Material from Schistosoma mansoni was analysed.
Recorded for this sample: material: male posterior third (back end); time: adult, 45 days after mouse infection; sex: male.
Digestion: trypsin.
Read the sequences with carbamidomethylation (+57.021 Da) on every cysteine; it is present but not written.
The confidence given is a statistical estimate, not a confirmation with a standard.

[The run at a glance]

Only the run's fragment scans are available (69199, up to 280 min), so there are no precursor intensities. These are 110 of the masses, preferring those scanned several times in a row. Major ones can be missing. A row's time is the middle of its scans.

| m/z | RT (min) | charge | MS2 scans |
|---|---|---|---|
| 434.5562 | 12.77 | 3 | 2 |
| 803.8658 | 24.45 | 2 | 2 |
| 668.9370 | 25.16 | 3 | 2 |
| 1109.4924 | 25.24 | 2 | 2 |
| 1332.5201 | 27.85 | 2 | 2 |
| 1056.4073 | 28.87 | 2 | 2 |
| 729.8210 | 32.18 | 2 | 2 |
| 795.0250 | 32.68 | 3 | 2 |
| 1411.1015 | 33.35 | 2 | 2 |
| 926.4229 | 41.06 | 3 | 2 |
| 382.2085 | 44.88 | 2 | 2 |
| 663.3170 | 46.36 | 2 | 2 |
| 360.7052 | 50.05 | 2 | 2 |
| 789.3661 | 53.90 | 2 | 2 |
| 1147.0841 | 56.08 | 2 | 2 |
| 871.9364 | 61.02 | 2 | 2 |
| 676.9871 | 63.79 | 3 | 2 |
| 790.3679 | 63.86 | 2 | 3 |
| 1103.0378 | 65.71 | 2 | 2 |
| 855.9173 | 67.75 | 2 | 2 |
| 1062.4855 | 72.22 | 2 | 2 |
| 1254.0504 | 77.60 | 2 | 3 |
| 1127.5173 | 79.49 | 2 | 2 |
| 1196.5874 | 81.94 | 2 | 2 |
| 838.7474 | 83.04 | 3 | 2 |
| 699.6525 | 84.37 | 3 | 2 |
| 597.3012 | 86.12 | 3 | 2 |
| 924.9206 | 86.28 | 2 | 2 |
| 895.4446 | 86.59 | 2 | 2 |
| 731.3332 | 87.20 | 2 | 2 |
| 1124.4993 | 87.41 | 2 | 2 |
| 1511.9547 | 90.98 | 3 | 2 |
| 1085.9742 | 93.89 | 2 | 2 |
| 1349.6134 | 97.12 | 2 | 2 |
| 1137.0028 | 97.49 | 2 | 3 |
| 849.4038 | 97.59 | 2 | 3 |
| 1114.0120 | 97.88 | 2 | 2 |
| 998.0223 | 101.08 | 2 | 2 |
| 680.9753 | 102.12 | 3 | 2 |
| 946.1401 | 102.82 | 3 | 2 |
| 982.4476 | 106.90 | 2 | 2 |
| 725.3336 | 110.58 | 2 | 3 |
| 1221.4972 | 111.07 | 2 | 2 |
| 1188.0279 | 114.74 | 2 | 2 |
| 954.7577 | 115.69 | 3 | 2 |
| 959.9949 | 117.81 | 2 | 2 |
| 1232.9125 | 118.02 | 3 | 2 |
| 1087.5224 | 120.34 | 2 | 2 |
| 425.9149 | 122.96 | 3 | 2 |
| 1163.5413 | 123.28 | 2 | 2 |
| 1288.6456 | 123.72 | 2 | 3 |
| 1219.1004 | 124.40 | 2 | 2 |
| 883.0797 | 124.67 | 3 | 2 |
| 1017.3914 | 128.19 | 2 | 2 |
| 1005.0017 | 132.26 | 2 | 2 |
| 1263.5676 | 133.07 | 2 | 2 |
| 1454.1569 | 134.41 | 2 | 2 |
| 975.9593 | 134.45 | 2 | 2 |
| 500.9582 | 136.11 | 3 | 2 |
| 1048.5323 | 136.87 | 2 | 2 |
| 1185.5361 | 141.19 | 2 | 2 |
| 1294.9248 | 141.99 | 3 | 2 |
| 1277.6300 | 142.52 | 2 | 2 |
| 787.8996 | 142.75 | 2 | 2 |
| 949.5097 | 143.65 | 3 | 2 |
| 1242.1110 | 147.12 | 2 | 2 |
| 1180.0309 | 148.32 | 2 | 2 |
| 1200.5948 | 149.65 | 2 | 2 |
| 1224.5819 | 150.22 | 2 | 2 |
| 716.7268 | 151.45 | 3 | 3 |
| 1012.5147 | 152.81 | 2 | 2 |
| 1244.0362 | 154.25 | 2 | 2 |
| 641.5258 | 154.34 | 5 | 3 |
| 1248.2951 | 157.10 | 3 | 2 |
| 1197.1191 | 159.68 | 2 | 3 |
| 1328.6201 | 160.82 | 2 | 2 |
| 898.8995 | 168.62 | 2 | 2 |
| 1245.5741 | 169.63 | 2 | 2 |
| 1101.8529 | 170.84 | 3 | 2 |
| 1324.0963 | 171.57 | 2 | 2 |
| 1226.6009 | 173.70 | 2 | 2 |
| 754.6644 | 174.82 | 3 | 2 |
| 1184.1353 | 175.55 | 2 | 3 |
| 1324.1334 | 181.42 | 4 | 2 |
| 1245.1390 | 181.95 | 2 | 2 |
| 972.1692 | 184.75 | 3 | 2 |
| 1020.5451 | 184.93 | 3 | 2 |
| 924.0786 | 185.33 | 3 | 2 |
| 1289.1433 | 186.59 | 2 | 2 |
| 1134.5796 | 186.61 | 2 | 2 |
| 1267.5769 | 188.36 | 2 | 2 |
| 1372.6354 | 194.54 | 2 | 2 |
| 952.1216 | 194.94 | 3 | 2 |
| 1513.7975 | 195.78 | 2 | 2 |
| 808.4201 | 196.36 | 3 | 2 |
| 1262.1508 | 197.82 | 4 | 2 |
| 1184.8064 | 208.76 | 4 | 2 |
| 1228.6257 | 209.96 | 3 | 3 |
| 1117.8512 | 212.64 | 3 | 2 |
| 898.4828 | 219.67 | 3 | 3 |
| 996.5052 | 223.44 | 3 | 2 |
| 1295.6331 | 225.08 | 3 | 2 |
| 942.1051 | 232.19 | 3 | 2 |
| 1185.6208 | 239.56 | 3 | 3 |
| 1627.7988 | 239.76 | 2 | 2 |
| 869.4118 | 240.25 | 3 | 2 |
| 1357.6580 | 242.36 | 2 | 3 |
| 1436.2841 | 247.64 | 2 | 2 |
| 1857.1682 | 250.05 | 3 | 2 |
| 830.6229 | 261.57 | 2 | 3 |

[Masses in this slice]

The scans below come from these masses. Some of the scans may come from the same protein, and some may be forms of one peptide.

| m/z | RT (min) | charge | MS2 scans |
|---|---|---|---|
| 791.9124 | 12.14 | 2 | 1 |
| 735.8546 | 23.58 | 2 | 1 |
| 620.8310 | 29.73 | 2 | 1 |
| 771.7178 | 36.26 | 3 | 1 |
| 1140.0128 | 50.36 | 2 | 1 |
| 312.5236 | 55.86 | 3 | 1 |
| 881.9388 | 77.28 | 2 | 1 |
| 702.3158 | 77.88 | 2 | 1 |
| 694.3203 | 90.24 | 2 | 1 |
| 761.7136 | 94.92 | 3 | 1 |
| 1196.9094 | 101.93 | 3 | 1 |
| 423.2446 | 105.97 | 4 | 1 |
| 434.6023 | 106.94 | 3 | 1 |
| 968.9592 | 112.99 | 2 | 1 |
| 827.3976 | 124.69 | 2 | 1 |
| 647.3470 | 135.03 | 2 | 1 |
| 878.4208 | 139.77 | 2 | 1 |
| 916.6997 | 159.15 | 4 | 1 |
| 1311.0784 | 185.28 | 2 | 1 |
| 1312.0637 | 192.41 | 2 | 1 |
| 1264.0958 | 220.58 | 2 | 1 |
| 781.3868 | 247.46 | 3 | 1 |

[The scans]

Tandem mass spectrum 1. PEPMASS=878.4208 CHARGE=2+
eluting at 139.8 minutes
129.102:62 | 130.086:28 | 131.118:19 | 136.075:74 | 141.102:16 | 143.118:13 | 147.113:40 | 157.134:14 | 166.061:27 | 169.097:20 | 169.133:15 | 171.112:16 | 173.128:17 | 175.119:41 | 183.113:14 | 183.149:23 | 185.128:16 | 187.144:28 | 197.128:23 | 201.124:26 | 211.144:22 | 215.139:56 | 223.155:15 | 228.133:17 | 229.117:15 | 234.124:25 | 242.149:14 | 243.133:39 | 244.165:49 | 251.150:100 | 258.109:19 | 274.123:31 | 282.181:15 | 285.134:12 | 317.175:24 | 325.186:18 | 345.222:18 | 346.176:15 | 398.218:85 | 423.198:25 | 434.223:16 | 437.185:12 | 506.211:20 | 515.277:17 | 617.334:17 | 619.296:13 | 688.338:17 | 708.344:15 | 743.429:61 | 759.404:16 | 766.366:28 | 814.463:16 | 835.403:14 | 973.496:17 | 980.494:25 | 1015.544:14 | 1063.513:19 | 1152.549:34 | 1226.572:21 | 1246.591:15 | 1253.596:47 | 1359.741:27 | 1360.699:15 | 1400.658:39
Annotated peaks: 147.113: y1 | 244.165: y2 | 688.338: y6 | 835.403: y7 | 1063.513: y9 | 1226.572: y10 | 243.133: b2 | 129.102: y1-H2O | 130.086: y1-NH3 | 215.139: a2 | 136.075: Y immonium
Leading candidate: IESSIYDLFNNTDPK
Estimated probability: 0.99
From: Transcription elongation factor (G4VPZ1)
Probable co-eluting peptide: IHFPLATYAPVISAEK, 2+, precursor 878.99. Ions: 251.150: b2 | 398.218: b3 | 434.223: y4 | 743.429: y7 | 814.463: y8

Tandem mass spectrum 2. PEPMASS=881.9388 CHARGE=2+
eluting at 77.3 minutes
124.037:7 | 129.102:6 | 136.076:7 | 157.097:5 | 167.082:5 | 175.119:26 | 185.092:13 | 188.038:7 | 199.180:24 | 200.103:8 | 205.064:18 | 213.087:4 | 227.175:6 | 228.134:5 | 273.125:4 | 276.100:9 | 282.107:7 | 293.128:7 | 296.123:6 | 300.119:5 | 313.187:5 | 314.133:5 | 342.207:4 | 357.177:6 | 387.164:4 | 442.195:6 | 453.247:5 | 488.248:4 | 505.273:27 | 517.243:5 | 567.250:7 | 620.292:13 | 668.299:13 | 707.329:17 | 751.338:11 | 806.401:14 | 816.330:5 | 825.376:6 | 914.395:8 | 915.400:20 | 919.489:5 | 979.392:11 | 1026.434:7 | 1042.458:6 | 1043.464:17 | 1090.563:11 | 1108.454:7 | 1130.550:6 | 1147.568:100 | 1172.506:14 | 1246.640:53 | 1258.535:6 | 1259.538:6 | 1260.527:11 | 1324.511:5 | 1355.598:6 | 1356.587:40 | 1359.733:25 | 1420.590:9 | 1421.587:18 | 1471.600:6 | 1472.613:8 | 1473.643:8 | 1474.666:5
Annotated peaks: 175.119: y1 | 505.273: y4 | 620.292: y5 | 707.329: y6 | 806.401: y7 | 919.489: y8 | 1147.568: y11 | 1246.640: y12 | 1359.733: y13 | 205.064: b2 | 276.100: b3 | 517.243: b5 | 488.248: y4-NH3 | 1130.550: y11-NH3 | 453.247: b5-CH4SO | 129.102: internal VG-CO | 157.097: internal VG | 200.103: internal AQ | 228.134: internal NL | 313.187: internal AQL
Leading candidate: GM(+15.99)AQLVGGNLVSDQTTR
Estimated probability: 0.99
From: Putative atlastin (G4VPP5)

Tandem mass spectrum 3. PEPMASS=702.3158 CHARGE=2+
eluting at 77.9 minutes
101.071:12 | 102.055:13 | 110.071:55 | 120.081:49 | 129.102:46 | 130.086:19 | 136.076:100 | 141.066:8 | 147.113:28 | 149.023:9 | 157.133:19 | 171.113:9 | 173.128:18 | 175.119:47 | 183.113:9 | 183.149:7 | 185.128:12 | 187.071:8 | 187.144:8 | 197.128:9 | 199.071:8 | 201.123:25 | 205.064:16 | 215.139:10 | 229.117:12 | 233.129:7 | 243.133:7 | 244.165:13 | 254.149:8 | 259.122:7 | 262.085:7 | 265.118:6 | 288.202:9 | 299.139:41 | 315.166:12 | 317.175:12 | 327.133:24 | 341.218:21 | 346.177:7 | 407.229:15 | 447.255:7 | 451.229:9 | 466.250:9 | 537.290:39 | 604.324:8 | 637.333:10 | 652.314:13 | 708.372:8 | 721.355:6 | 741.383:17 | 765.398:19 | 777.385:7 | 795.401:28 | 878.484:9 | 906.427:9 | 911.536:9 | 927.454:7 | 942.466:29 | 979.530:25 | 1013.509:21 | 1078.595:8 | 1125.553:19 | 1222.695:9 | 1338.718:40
Annotated peaks: 175.119: y1 | 637.333: y5 | 708.372: y6 | 795.401: y7 | 942.466: y8 | 1013.509: y9 | 205.064: b2 | 262.085: b3 | 346.177: y6-NH3 2+ | 777.385: y7-H2O | 141.066: b2-CH4SO | 327.133: b4-CH4SO | 102.055: E immonium | 120.081: F immonium | 136.076: Y immonium
Leading candidate: M(+15.99)GGEAFSAGYLER
Estimated probability: 0.99
From: Putative atlastin (G4VPP5)

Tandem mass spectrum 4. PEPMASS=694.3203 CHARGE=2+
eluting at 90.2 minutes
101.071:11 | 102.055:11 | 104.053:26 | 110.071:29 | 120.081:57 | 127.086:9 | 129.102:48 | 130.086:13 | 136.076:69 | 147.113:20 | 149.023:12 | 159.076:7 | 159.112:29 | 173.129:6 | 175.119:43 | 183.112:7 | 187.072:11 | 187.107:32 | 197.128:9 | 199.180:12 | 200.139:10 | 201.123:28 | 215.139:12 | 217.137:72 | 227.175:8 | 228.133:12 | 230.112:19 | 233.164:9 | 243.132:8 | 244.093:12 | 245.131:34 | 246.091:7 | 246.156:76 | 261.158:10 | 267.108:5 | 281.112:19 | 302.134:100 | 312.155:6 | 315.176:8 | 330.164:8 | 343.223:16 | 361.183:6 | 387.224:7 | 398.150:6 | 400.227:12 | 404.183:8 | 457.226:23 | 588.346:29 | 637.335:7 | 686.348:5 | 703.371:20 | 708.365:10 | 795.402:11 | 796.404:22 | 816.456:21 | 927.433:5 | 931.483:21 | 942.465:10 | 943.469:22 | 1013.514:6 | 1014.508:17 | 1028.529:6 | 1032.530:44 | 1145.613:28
Against scan 3, the neutral mass is about 15.99 Da lighter. Recurring here: that scan's y1, y5, y6, y7, y8 and y9. Shifted by that mass: scan 3's b3 to 246.091.
Annotated peaks: 175.119: y1 | 637.335: y5 | 708.365: y6 | 795.402: y7 | 942.465: y8 | 1013.514: y9 | 246.091: b3 | 400.227: y3-NH3 | 244.093: internal GGE | 102.055: E immonium | 104.053: M immonium | 120.081: F immonium | 136.076: Y immonium
Leading candidate: MGGEAFSAGYLER
Estimated probability: 0.99
From: Putative atlastin (G4VPP5)

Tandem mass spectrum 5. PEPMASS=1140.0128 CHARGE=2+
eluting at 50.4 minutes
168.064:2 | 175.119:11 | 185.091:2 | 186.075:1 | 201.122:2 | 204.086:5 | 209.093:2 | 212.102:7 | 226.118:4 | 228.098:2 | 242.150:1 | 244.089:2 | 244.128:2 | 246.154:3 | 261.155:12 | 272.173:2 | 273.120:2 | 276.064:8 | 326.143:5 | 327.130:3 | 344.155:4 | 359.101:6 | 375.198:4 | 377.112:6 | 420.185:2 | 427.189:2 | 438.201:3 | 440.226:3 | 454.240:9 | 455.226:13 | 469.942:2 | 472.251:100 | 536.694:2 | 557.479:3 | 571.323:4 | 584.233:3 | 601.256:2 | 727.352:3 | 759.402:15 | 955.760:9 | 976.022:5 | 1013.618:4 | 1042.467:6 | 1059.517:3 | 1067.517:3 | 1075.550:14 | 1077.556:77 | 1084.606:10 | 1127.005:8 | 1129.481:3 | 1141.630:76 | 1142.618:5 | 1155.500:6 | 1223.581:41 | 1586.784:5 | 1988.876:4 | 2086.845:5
Annotated peaks: 261.155: y2 | 375.198: y3 | 472.251: y4 | 571.323: y5 | 759.402: y7 | 1586.784: y16 | 276.064: b2 | 377.112: b3 | 244.128: y2-NH3 | 454.240: y4-H2O | 455.226: y4-NH3 | 359.101: b3-H2O | 273.120: internal SGQ | 326.143: internal PNN
Leading candidate: CDTTSGAGAVSGQDNVSTVPNNK
Estimated probability: 0.90
From: Basigin (G4VD39)

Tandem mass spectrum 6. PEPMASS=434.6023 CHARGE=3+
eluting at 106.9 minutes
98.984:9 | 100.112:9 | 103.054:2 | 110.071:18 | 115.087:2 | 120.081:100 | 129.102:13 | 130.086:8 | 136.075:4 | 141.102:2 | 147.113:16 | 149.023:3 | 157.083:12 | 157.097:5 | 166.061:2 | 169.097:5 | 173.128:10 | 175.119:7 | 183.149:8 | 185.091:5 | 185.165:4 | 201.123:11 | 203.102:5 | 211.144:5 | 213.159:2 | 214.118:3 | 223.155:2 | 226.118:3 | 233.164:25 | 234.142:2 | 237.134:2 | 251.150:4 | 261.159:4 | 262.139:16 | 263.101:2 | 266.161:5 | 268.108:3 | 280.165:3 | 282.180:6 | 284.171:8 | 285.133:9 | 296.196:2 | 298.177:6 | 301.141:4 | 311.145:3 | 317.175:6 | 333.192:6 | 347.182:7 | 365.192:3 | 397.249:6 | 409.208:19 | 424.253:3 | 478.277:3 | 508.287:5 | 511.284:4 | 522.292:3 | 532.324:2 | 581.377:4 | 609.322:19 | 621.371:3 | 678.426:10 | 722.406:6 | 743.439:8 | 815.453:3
Annotated peaks: 147.113: y1 | 284.171: y2 | 581.377: y5 | 678.426: y6 | 185.091: b2 | 298.177: b3 | 397.249: b4 | 511.284: b5 | 129.102: y1-H2O | 130.086: y1-NH3 | 266.161: y2-H2O | 280.165: b3-H2O | 157.097: a2 | 110.071: H immonium
Leading candidate: SPIVNIPAILHK
Estimated probability: 0.99
From: acid phosphatase (G4VLJ3)

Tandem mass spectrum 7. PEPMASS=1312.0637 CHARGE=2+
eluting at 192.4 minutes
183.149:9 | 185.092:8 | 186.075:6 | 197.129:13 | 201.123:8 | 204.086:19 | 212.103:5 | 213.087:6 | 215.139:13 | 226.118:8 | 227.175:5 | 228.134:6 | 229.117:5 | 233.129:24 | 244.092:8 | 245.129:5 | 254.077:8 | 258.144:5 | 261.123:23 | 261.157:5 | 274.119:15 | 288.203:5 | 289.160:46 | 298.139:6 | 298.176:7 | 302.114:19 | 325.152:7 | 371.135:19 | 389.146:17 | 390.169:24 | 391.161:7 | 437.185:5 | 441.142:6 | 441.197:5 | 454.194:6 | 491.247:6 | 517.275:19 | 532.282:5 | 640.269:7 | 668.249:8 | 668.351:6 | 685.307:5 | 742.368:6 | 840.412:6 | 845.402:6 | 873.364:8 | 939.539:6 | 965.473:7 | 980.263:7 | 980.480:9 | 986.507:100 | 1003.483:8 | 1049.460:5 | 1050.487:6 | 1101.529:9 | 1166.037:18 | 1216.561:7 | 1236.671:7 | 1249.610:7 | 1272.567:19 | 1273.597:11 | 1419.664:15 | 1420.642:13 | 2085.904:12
Annotated peaks: 289.160: y2 | 517.275: y4 | 986.507: y9 | 1101.529: y10 | 1419.664: y13 | 302.114: b2 | 389.146: b3 | 371.135: b3-H2O | 274.119: a2 | 390.169: internal PYE
Leading candidate: DWSFPYEYDFGNN(+0.98)GGNQLLDNR with an M+1 precursor
Estimated probability: 0.80
Runners-up: anything else (prob. 0.20)
From: Putative atlastin (G4VPP5), if the peptide is right

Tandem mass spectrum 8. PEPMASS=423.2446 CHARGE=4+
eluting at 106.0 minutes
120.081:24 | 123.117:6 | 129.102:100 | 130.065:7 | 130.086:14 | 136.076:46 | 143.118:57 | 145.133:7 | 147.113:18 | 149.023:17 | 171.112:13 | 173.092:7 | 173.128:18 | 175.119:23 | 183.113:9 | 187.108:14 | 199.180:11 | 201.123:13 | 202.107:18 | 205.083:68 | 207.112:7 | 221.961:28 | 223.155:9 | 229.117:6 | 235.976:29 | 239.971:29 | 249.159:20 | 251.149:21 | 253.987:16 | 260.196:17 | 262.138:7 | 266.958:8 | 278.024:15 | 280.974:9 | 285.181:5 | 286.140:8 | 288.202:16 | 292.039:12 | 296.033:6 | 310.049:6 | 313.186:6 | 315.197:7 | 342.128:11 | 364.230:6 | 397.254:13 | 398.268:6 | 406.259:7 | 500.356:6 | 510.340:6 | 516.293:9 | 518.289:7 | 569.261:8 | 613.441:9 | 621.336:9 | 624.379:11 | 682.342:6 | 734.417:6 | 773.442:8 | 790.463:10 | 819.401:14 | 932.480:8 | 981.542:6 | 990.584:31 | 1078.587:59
Annotated peaks: 147.113: y1 | 260.196: y2 | 397.254: y3 | 510.340: y4 | 624.379: y5 | 981.542: y8 | 1078.587: y9 | 130.086: y1-NH3 | 129.102: a2 | 286.140: internal GLD | 342.128: internal PED | 682.342: internal PEDLNI
Leading candidate: VGLDVKPEDLNIHLK
Estimated probability: 0.99
From: SHSP domain-containing protein (A0A3Q0KMT1)

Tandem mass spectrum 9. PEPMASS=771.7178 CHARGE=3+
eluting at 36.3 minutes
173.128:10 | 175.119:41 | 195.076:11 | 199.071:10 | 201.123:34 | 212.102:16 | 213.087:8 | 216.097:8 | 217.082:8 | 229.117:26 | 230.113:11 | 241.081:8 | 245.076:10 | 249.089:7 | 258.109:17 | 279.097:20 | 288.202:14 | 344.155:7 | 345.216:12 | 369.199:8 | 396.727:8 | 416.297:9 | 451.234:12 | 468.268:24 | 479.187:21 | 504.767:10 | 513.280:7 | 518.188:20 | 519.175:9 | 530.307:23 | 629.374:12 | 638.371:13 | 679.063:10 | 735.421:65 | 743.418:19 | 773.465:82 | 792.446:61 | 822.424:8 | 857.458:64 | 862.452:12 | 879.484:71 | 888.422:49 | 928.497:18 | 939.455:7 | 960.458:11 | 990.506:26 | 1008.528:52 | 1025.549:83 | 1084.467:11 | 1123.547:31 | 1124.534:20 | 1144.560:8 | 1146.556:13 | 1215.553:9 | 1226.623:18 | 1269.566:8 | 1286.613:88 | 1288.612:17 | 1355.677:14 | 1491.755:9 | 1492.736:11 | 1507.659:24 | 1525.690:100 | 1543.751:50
Annotated peaks: 175.119: y1 | 288.202: y2 | 530.307: y4 | 629.374: y5 | 743.418: y6 | 857.458: y7 | 928.497: y8 | 1025.549: y9 | 513.280: y9 2+ | 1226.623: y11 | 1491.755: y13 | 229.117: b2 | 822.424: b7 | 1288.612: b11 | 1008.528: y9-NH3 | 504.767: y9-NH3 2+ | 862.452: y15-H2O 2+ | 201.123: a2 | 344.155: internal TNQ
Leading candidate: VETNQIHHQSNPANNVQNIR
Estimated probability: 0.99
From: SHSP domain-containing protein (A0A3Q0KMT1)

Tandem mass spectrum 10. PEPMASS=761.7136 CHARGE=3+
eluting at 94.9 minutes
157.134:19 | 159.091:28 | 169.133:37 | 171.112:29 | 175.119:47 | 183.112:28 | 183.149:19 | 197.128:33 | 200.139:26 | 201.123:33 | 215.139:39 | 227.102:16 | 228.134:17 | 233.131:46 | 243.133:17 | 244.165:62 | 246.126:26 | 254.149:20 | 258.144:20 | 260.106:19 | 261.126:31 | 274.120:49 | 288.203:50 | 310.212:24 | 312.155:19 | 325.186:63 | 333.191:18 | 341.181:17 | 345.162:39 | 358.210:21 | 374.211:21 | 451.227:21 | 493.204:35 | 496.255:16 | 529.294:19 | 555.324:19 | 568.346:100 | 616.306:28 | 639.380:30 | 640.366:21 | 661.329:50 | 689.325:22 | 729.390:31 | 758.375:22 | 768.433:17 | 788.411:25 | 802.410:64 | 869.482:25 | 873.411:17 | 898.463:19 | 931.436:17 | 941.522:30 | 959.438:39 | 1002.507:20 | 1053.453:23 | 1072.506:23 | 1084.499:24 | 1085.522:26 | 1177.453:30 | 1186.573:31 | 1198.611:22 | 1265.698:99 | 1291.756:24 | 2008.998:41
Annotated peaks: 555.324: y5 | 898.463: y8 | 2008.998: y18 | 274.120: b2 | 959.438: b8 | 1072.506: b9 | 1186.573: b10 | 246.126: a2
Leading candidate: ICGPDRPYINPTDLDSAHLK with an M+1 precursor
Estimated probability: 0.75
Runners-up: anything else (prob. 0.25)
From: Putative atlastin (G4VPP5), if the peptide is right

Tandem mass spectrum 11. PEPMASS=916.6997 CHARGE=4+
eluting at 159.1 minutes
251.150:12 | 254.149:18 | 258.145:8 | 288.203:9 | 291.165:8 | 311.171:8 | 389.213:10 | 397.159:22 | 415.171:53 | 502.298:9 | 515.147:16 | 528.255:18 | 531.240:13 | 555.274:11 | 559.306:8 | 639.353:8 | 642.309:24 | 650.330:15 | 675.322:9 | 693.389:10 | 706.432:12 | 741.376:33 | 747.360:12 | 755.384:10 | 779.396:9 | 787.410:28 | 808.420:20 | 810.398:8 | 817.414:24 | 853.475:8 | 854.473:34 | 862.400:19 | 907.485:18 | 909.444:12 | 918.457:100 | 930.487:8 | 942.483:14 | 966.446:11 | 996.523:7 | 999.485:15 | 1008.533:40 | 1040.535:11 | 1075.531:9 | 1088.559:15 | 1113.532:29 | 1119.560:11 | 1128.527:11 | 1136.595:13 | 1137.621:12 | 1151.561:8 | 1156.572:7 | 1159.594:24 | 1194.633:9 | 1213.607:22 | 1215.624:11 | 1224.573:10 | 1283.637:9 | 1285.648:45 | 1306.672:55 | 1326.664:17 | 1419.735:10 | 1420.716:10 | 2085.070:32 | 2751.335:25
Annotated peaks: 389.213: y3 | 502.298: y4 | 639.353: y5 | 853.475: y7 | 2085.070: y18 | 531.240: b5 | 741.376: b7 | 854.473: b8 | 1113.532: b11 | 258.145: y2-NH3
Leading candidate: KTDDAPILSGDYSSETFSDTTHTLEVTLHLNQK
Estimated probability: 0.90
From: Basigin (G4VD39)

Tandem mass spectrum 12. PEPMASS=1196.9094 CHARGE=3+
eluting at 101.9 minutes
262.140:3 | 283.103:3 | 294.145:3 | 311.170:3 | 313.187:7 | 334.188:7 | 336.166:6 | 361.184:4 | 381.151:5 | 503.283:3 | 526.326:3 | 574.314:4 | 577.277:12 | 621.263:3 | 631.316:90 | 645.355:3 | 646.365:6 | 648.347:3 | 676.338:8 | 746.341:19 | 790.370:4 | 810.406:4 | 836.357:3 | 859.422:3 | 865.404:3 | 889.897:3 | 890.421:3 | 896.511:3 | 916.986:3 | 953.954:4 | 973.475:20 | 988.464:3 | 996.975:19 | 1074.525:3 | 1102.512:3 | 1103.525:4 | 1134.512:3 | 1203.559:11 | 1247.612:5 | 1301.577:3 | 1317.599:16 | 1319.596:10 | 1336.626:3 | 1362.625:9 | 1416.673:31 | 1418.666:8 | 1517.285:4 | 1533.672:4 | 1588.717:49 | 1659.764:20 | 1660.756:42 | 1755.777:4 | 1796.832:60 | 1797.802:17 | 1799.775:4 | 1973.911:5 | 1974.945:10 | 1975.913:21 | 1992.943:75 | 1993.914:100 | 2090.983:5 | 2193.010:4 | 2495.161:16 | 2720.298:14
Annotated peaks: 361.184: y3 | 631.316: y6 | 746.341: y7 | 859.422: y8 | 973.475: y9 | 1102.512: y10 | 1203.559: y11 | 1317.599: y12 | 1416.673: y13 | 1588.717: y15 | 1659.764: y16 | 1796.832: y17 | 1992.943: y19 | 996.975: y19 2+ | 313.187: b3 | 889.897: y17-H2O 2+ | 1974.945: y19-H2O | 1975.913: y19-NH3 | 988.464: y19-NH3 2+ | 334.188: internal PVH | 381.151: internal HAGD | 577.277: internal PVHAGD | 1103.525: y10 M+1
Leading candidate: IQANNNNTGQNNLTVPVHAGDVNTENLDGNVEGR
Estimated probability: 0.90
From: Basigin (G4VD39)

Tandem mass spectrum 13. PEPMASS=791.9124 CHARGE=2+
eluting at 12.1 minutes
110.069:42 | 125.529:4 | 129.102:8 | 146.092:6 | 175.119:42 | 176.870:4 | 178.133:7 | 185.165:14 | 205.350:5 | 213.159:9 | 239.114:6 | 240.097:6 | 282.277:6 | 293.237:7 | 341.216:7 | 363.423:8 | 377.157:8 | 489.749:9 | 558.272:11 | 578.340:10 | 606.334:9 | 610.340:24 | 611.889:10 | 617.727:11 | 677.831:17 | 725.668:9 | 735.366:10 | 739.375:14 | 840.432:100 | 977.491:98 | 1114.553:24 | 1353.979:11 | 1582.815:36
Annotated peaks: 175.119: y1 | 610.340: y5 | 739.375: y6 | 840.432: y7 | 977.491: y8 | 1114.553: y9 | 735.366: y12 2+ | 213.159: b2 | 341.216: b3 | 606.334: b5 | 185.165: a2 | 578.340: a5 | 1582.815: precursor | 239.114: internal HT | 110.069: H immonium
Leading candidate: IVQQHHTEHQAVR
Estimated probability: 0.99
From: Putative atlastin (G4VPP5)

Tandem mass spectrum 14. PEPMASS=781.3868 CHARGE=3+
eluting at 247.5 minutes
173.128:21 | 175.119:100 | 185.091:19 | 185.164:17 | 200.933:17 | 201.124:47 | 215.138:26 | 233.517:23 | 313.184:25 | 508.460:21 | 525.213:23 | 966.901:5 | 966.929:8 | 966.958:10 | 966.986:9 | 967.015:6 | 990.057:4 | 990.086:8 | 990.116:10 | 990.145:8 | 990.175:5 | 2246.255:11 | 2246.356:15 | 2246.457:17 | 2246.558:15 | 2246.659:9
Annotated peaks: no assignments
Leading candidate: unknown

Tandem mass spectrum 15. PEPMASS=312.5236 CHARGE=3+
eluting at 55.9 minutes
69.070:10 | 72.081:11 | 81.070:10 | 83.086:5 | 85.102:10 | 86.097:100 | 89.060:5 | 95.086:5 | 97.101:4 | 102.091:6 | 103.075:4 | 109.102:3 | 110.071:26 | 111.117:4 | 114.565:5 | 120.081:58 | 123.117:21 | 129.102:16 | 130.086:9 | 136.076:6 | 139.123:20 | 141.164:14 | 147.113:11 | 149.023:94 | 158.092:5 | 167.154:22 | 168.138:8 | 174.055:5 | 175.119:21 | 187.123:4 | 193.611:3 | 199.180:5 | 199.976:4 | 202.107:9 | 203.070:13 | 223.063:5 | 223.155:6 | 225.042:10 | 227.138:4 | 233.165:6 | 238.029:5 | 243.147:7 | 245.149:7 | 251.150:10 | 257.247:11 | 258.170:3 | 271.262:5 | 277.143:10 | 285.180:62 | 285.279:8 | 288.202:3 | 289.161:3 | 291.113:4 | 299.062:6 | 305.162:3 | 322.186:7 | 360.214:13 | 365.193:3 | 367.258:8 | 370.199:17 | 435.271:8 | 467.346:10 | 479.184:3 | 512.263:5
Annotated peaks: 175.119: y1 | 322.186: y2 | 435.271: y3 | 251.150: b2 | 158.092: y1-NH3 | 305.162: y2-NH3 | 370.199: b3-H2O | 223.155: a2 | 360.214: a3 | 86.097: L/I immonium | 110.071: H immonium | 120.081: F immonium
Leading candidate: HLHILFR
Estimated probability: 0.95
From: acid phosphatase (G4VLJ3)

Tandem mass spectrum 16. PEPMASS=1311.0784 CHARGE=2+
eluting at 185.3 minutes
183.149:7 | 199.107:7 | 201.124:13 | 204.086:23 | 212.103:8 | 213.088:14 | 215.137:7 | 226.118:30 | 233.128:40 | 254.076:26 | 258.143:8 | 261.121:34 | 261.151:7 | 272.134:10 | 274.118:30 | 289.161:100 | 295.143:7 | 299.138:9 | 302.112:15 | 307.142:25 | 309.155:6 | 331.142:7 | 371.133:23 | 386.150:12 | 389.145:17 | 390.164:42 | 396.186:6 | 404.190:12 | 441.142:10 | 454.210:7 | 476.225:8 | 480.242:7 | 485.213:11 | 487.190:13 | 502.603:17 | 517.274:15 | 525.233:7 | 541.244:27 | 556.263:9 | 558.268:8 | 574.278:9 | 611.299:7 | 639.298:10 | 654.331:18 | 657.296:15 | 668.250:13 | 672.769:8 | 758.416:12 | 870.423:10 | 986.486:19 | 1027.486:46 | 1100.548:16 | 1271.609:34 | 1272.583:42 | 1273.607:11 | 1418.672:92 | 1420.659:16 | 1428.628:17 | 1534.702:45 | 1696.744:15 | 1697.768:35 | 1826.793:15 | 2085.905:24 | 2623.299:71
Annotated peaks: 289.161: y2 | 404.190: y3 | 517.274: y4 | 758.416: y6 | 986.486: y9 | 1100.548: y10 | 1271.609: y12 | 1418.672: y13 | 1696.744: y15 | 2085.905: y18 | 302.112: b2 | 389.145: b3 | 272.134: y2-NH3 | 371.133: b3-H2O | 274.118: a2 | 390.164: internal PYE | 668.250: internal PYEYD
Leading candidate: DWSFPYEYDFGNNGGNQLLDNR
Estimated probability: 0.90
From: Putative atlastin (G4VPP5)

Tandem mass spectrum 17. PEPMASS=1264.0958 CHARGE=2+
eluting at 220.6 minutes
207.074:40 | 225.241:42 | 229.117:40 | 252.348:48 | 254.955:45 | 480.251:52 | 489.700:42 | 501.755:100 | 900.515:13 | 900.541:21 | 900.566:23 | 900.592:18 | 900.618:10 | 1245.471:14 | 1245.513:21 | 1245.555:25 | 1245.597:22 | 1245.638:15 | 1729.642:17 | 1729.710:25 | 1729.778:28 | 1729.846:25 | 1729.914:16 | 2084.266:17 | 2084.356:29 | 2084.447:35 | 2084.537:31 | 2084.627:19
Annotated peaks: no assignments
Leading candidate: none found

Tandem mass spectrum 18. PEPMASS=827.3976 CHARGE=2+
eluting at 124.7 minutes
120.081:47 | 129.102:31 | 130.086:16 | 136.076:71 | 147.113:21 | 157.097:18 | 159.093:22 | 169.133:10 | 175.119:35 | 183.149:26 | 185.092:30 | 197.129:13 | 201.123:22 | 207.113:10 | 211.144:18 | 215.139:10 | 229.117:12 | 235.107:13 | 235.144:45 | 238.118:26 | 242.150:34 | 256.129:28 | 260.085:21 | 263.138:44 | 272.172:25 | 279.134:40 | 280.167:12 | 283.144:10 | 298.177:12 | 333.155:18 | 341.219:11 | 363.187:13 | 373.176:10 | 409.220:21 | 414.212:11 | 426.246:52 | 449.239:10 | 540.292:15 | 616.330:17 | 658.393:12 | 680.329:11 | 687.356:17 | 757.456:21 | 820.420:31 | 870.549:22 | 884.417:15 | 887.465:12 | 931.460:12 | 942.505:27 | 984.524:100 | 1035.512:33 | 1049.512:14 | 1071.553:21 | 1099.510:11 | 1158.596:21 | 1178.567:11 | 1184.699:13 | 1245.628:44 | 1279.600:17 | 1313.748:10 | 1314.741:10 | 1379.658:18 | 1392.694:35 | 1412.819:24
Annotated peaks: 147.113: y1 | 363.187: y3 | 680.329: y6 | 884.417: y8 | 1099.510: y10 | 211.144: b2 | 298.177: b3 | 129.102: y1-H2O | 130.086: y1-NH3 | 616.330: y6-CH4SO | 820.420: y8-CH4SO | 1035.512: y10-CH4SO | 1379.658: y13-CH4SO | 280.167: b3-H2O | 183.149: a2 | 120.081: F immonium | 159.093: W immonium
Leading candidate: IPSAWSQGFGM(+15.99)LTDK
Estimated probability: 0.99
From: acid phosphatase (G4VLJ3)
Probable co-eluting peptide: VYFSSSPSLFNPPGR, 2+, precursor 827.91. Ions: 175.119: y1 | 263.138: b2 | 426.246: y4 | 540.292: y5 | 687.356: y6 | 984.524: y9 | 1071.553: y10 | 1158.596: y11 | 1245.628: y12 | 1392.694: y13

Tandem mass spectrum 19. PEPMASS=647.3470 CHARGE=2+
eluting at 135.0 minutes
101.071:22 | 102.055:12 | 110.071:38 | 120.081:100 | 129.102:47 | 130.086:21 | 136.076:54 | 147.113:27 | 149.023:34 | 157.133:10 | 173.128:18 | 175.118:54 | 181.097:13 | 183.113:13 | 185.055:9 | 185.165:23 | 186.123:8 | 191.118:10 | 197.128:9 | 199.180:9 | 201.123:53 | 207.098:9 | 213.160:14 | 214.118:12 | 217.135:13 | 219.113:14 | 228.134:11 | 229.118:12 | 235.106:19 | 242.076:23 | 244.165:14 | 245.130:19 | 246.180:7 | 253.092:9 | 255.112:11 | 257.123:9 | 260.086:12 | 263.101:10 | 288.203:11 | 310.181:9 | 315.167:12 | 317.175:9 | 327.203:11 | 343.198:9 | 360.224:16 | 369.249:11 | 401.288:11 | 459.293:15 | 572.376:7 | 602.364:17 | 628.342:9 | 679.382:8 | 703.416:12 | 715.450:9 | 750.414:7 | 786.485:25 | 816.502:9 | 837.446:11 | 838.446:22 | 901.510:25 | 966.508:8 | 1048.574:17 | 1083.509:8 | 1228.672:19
Annotated peaks: 147.113: y1 | 246.180: y2 | 360.224: y3 | 459.293: y4 | 572.376: y5 | 703.416: y6 | 816.502: y7 | 260.086: b3 | 129.102: y1-H2O | 130.086: y1-NH3 | 343.198: y3-NH3 | 242.076: b3-H2O | 327.203: internal IVN | 120.081: F immonium
Leading candidate: GSDFALMIVNVK
Estimated probability: 0.99
From: Basigin (G4VD39)

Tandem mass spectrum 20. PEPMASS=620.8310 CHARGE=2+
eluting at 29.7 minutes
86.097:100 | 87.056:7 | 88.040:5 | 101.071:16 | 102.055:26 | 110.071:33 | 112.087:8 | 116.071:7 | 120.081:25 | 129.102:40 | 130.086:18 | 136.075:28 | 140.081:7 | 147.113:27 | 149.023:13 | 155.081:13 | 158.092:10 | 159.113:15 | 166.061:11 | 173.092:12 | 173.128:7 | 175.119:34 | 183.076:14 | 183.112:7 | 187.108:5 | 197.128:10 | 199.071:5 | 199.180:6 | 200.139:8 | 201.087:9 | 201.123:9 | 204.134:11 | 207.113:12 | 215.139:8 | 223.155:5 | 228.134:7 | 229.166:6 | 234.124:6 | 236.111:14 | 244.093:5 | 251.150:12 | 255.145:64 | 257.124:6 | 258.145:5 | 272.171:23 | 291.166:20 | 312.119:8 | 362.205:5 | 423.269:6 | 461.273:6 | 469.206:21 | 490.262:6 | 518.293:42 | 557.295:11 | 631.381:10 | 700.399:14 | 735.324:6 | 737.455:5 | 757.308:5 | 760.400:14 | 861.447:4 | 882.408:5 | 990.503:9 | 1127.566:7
Annotated peaks: 147.113: y1 | 990.503: y9 | 1127.566: y10 | 251.150: b2 | 129.102: y1-H2O | 130.086: y1-NH3 | 223.155: a2 | 258.145: internal GSL | 86.097: L/I immonium | 88.040: D immonium | 101.071: Q immonium | 102.055: E immonium | 110.071: H immonium
Leading candidate: IHGSLTEDQIK
Estimated probability: 0.90
From: Amine oxidase (A0A3Q0KCT0)

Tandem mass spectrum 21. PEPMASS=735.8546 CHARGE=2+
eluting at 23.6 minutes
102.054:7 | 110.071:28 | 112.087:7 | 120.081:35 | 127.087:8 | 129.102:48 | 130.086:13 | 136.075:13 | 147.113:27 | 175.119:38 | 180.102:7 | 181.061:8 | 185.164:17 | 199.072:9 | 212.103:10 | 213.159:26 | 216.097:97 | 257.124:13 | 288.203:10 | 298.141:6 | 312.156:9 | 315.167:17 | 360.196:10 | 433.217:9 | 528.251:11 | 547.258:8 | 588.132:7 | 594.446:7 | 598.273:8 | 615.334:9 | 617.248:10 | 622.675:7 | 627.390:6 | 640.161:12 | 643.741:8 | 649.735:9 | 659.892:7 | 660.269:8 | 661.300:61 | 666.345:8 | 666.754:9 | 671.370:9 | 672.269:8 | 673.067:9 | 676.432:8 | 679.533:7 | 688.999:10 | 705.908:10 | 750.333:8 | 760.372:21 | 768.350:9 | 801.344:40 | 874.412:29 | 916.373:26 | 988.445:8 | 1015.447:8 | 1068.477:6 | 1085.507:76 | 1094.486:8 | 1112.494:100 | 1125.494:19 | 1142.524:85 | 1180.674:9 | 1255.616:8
Annotated peaks: 175.119: y1 | 433.217: y4 | 547.258: y5 | 661.300: y6 | 760.372: y7 | 874.412: y8 | 988.445: y9 | 1085.507: y10 | 1142.524: y11 | 1255.616: y12 | 216.097: b2 | 1068.477: y10-NH3 | 1125.494: y11-NH3 | 199.072: b2-NH3 | 312.156: b3-NH3 | 212.103: internal PN | 112.087: R-NH3 immonium
Leading candidate: TNIGPNNVNNNSGR
Estimated probability: 0.99
From: Amine oxidase (A0A3Q0KCT0)

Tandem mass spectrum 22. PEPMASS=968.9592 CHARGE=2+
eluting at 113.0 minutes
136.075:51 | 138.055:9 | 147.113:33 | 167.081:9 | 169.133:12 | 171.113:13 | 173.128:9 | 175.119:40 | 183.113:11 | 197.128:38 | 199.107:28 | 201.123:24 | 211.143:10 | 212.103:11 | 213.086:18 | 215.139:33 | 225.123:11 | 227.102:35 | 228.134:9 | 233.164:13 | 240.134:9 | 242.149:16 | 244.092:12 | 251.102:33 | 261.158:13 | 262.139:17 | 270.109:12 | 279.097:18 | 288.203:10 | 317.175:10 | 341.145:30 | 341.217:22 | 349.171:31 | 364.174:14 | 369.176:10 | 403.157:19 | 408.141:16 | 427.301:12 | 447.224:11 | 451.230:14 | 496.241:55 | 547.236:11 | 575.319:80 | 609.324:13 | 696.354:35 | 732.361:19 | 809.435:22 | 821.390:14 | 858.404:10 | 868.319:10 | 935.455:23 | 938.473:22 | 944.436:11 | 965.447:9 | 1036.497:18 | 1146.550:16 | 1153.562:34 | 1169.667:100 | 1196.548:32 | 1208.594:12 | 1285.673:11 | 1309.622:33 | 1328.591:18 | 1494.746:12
Annotated peaks: 147.113: y1 | 262.139: y2 | 349.171: y3 | 496.241: y4 | 609.324: y5 | 696.354: y6 | 809.435: y7 | 938.473: y8 | 1153.562: y10 | 1328.591: b12 | 225.123: b2-H2O | 215.139: a2 | 341.145: internal PEN | 403.157: internal NSNS
Leading candidate: ELPENSNSQELSIFSDK
Estimated probability: 0.99
From: Amine oxidase (A0A3Q0KCT0)

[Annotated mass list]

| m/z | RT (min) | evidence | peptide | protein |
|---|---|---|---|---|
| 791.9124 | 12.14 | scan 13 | IVQQHHTEHQAVR | Putative atlastin (G4VPP5) |
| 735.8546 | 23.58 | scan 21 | TNIGPNNVNNNSGR | Amine oxidase (A0A3Q0KCT0) |
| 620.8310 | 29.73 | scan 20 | IHGSLTEDQIK | Amine oxidase (A0A3Q0KCT0) |
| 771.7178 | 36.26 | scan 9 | VETNQIHHQSNPANNVQNIR | SHSP domain-containing protein (A0A3Q0KMT1) |
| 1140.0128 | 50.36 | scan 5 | CDTTSGAGAVSGQDNVSTVPNNK | Basigin (G4VD39) |
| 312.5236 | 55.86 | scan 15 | HLHILFR | acid phosphatase (G4VLJ3) |
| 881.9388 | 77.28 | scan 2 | GM(+15.99)AQLVGGNLVSDQTTR | Putative atlastin (G4VPP5) |
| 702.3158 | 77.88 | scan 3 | M(+15.99)GGEAFSAGYLER | Putative atlastin (G4VPP5) |
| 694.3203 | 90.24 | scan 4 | MGGEAFSAGYLER | Putative atlastin (G4VPP5) |
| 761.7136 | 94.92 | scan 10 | ICGPDRPYINPTDLDSAHLK with an M+1 precursor (uncertain) | Putative atlastin (G4VPP5), if the peptide is right |
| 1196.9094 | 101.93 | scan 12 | IQANNNNTGQNNLTVPVHAGDVNTENLDGNVEGR | Basigin (G4VD39) |
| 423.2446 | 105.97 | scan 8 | VGLDVKPEDLNIHLK | SHSP domain-containing protein (A0A3Q0KMT1) |
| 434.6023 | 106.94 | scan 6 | SPIVNIPAILHK | acid phosphatase (G4VLJ3) |
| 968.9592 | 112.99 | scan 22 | ELPENSNSQELSIFSDK | Amine oxidase (A0A3Q0KCT0) |
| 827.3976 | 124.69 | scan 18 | IPSAWSQGFGM(+15.99)LTDK | acid phosphatase (G4VLJ3) |
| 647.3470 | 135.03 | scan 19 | GSDFALMIVNVK | Basigin (G4VD39) |
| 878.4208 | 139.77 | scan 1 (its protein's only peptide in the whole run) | IESSIYDLFNNTDPK | Transcription elongation factor (G4VPZ1) (rests on one peptide) |
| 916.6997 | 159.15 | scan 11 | KTDDAPILSGDYSSETFSDTTHTLEVTLHLNQK | Basigin (G4VD39) |
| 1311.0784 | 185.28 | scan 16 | DWSFPYEYDFGNNGGNQLLDNR | Putative atlastin (G4VPP5) |
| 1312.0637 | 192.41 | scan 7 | DWSFPYEYDFGNN(+0.98)GGNQLLDNR with an M+1 precursor (uncertain) | Putative atlastin (G4VPP5), if the peptide is right |
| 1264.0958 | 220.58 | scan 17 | unknown | - |
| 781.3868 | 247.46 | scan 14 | unknown | - |

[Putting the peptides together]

- Scans 2, 3, 4, 13 and 16: 4 peptides of Putative atlastin (G4VPP5). These scans cover residues 196-217, 220-232, 386-398 and 508-524 of its 525 residues. Scans 7 and 10 may belong here too.
- Scans 5, 11, 12 and 19: 4 peptides of Basigin (G4VD39). These scans cover residues 86-118, 249-260 and 302-358 of its 372 residues.
- Scans 6, 15 and 18: 3 peptides of acid phosphatase (G4VLJ3). These scans cover residues 48-54 and 59-85 of its 456 residues.
- Scans 8 and 9: 2 peptides of SHSP domain-containing protein (A0A3Q0KMT1). These scans cover residues 223-242 and 374-388 of its 464 residues.
- Scans 20, 21 and 22: 3 peptides of Amine oxidase (A0A3Q0KCT0). These scans cover residues 28-58 and 774-784 of its 1000 residues.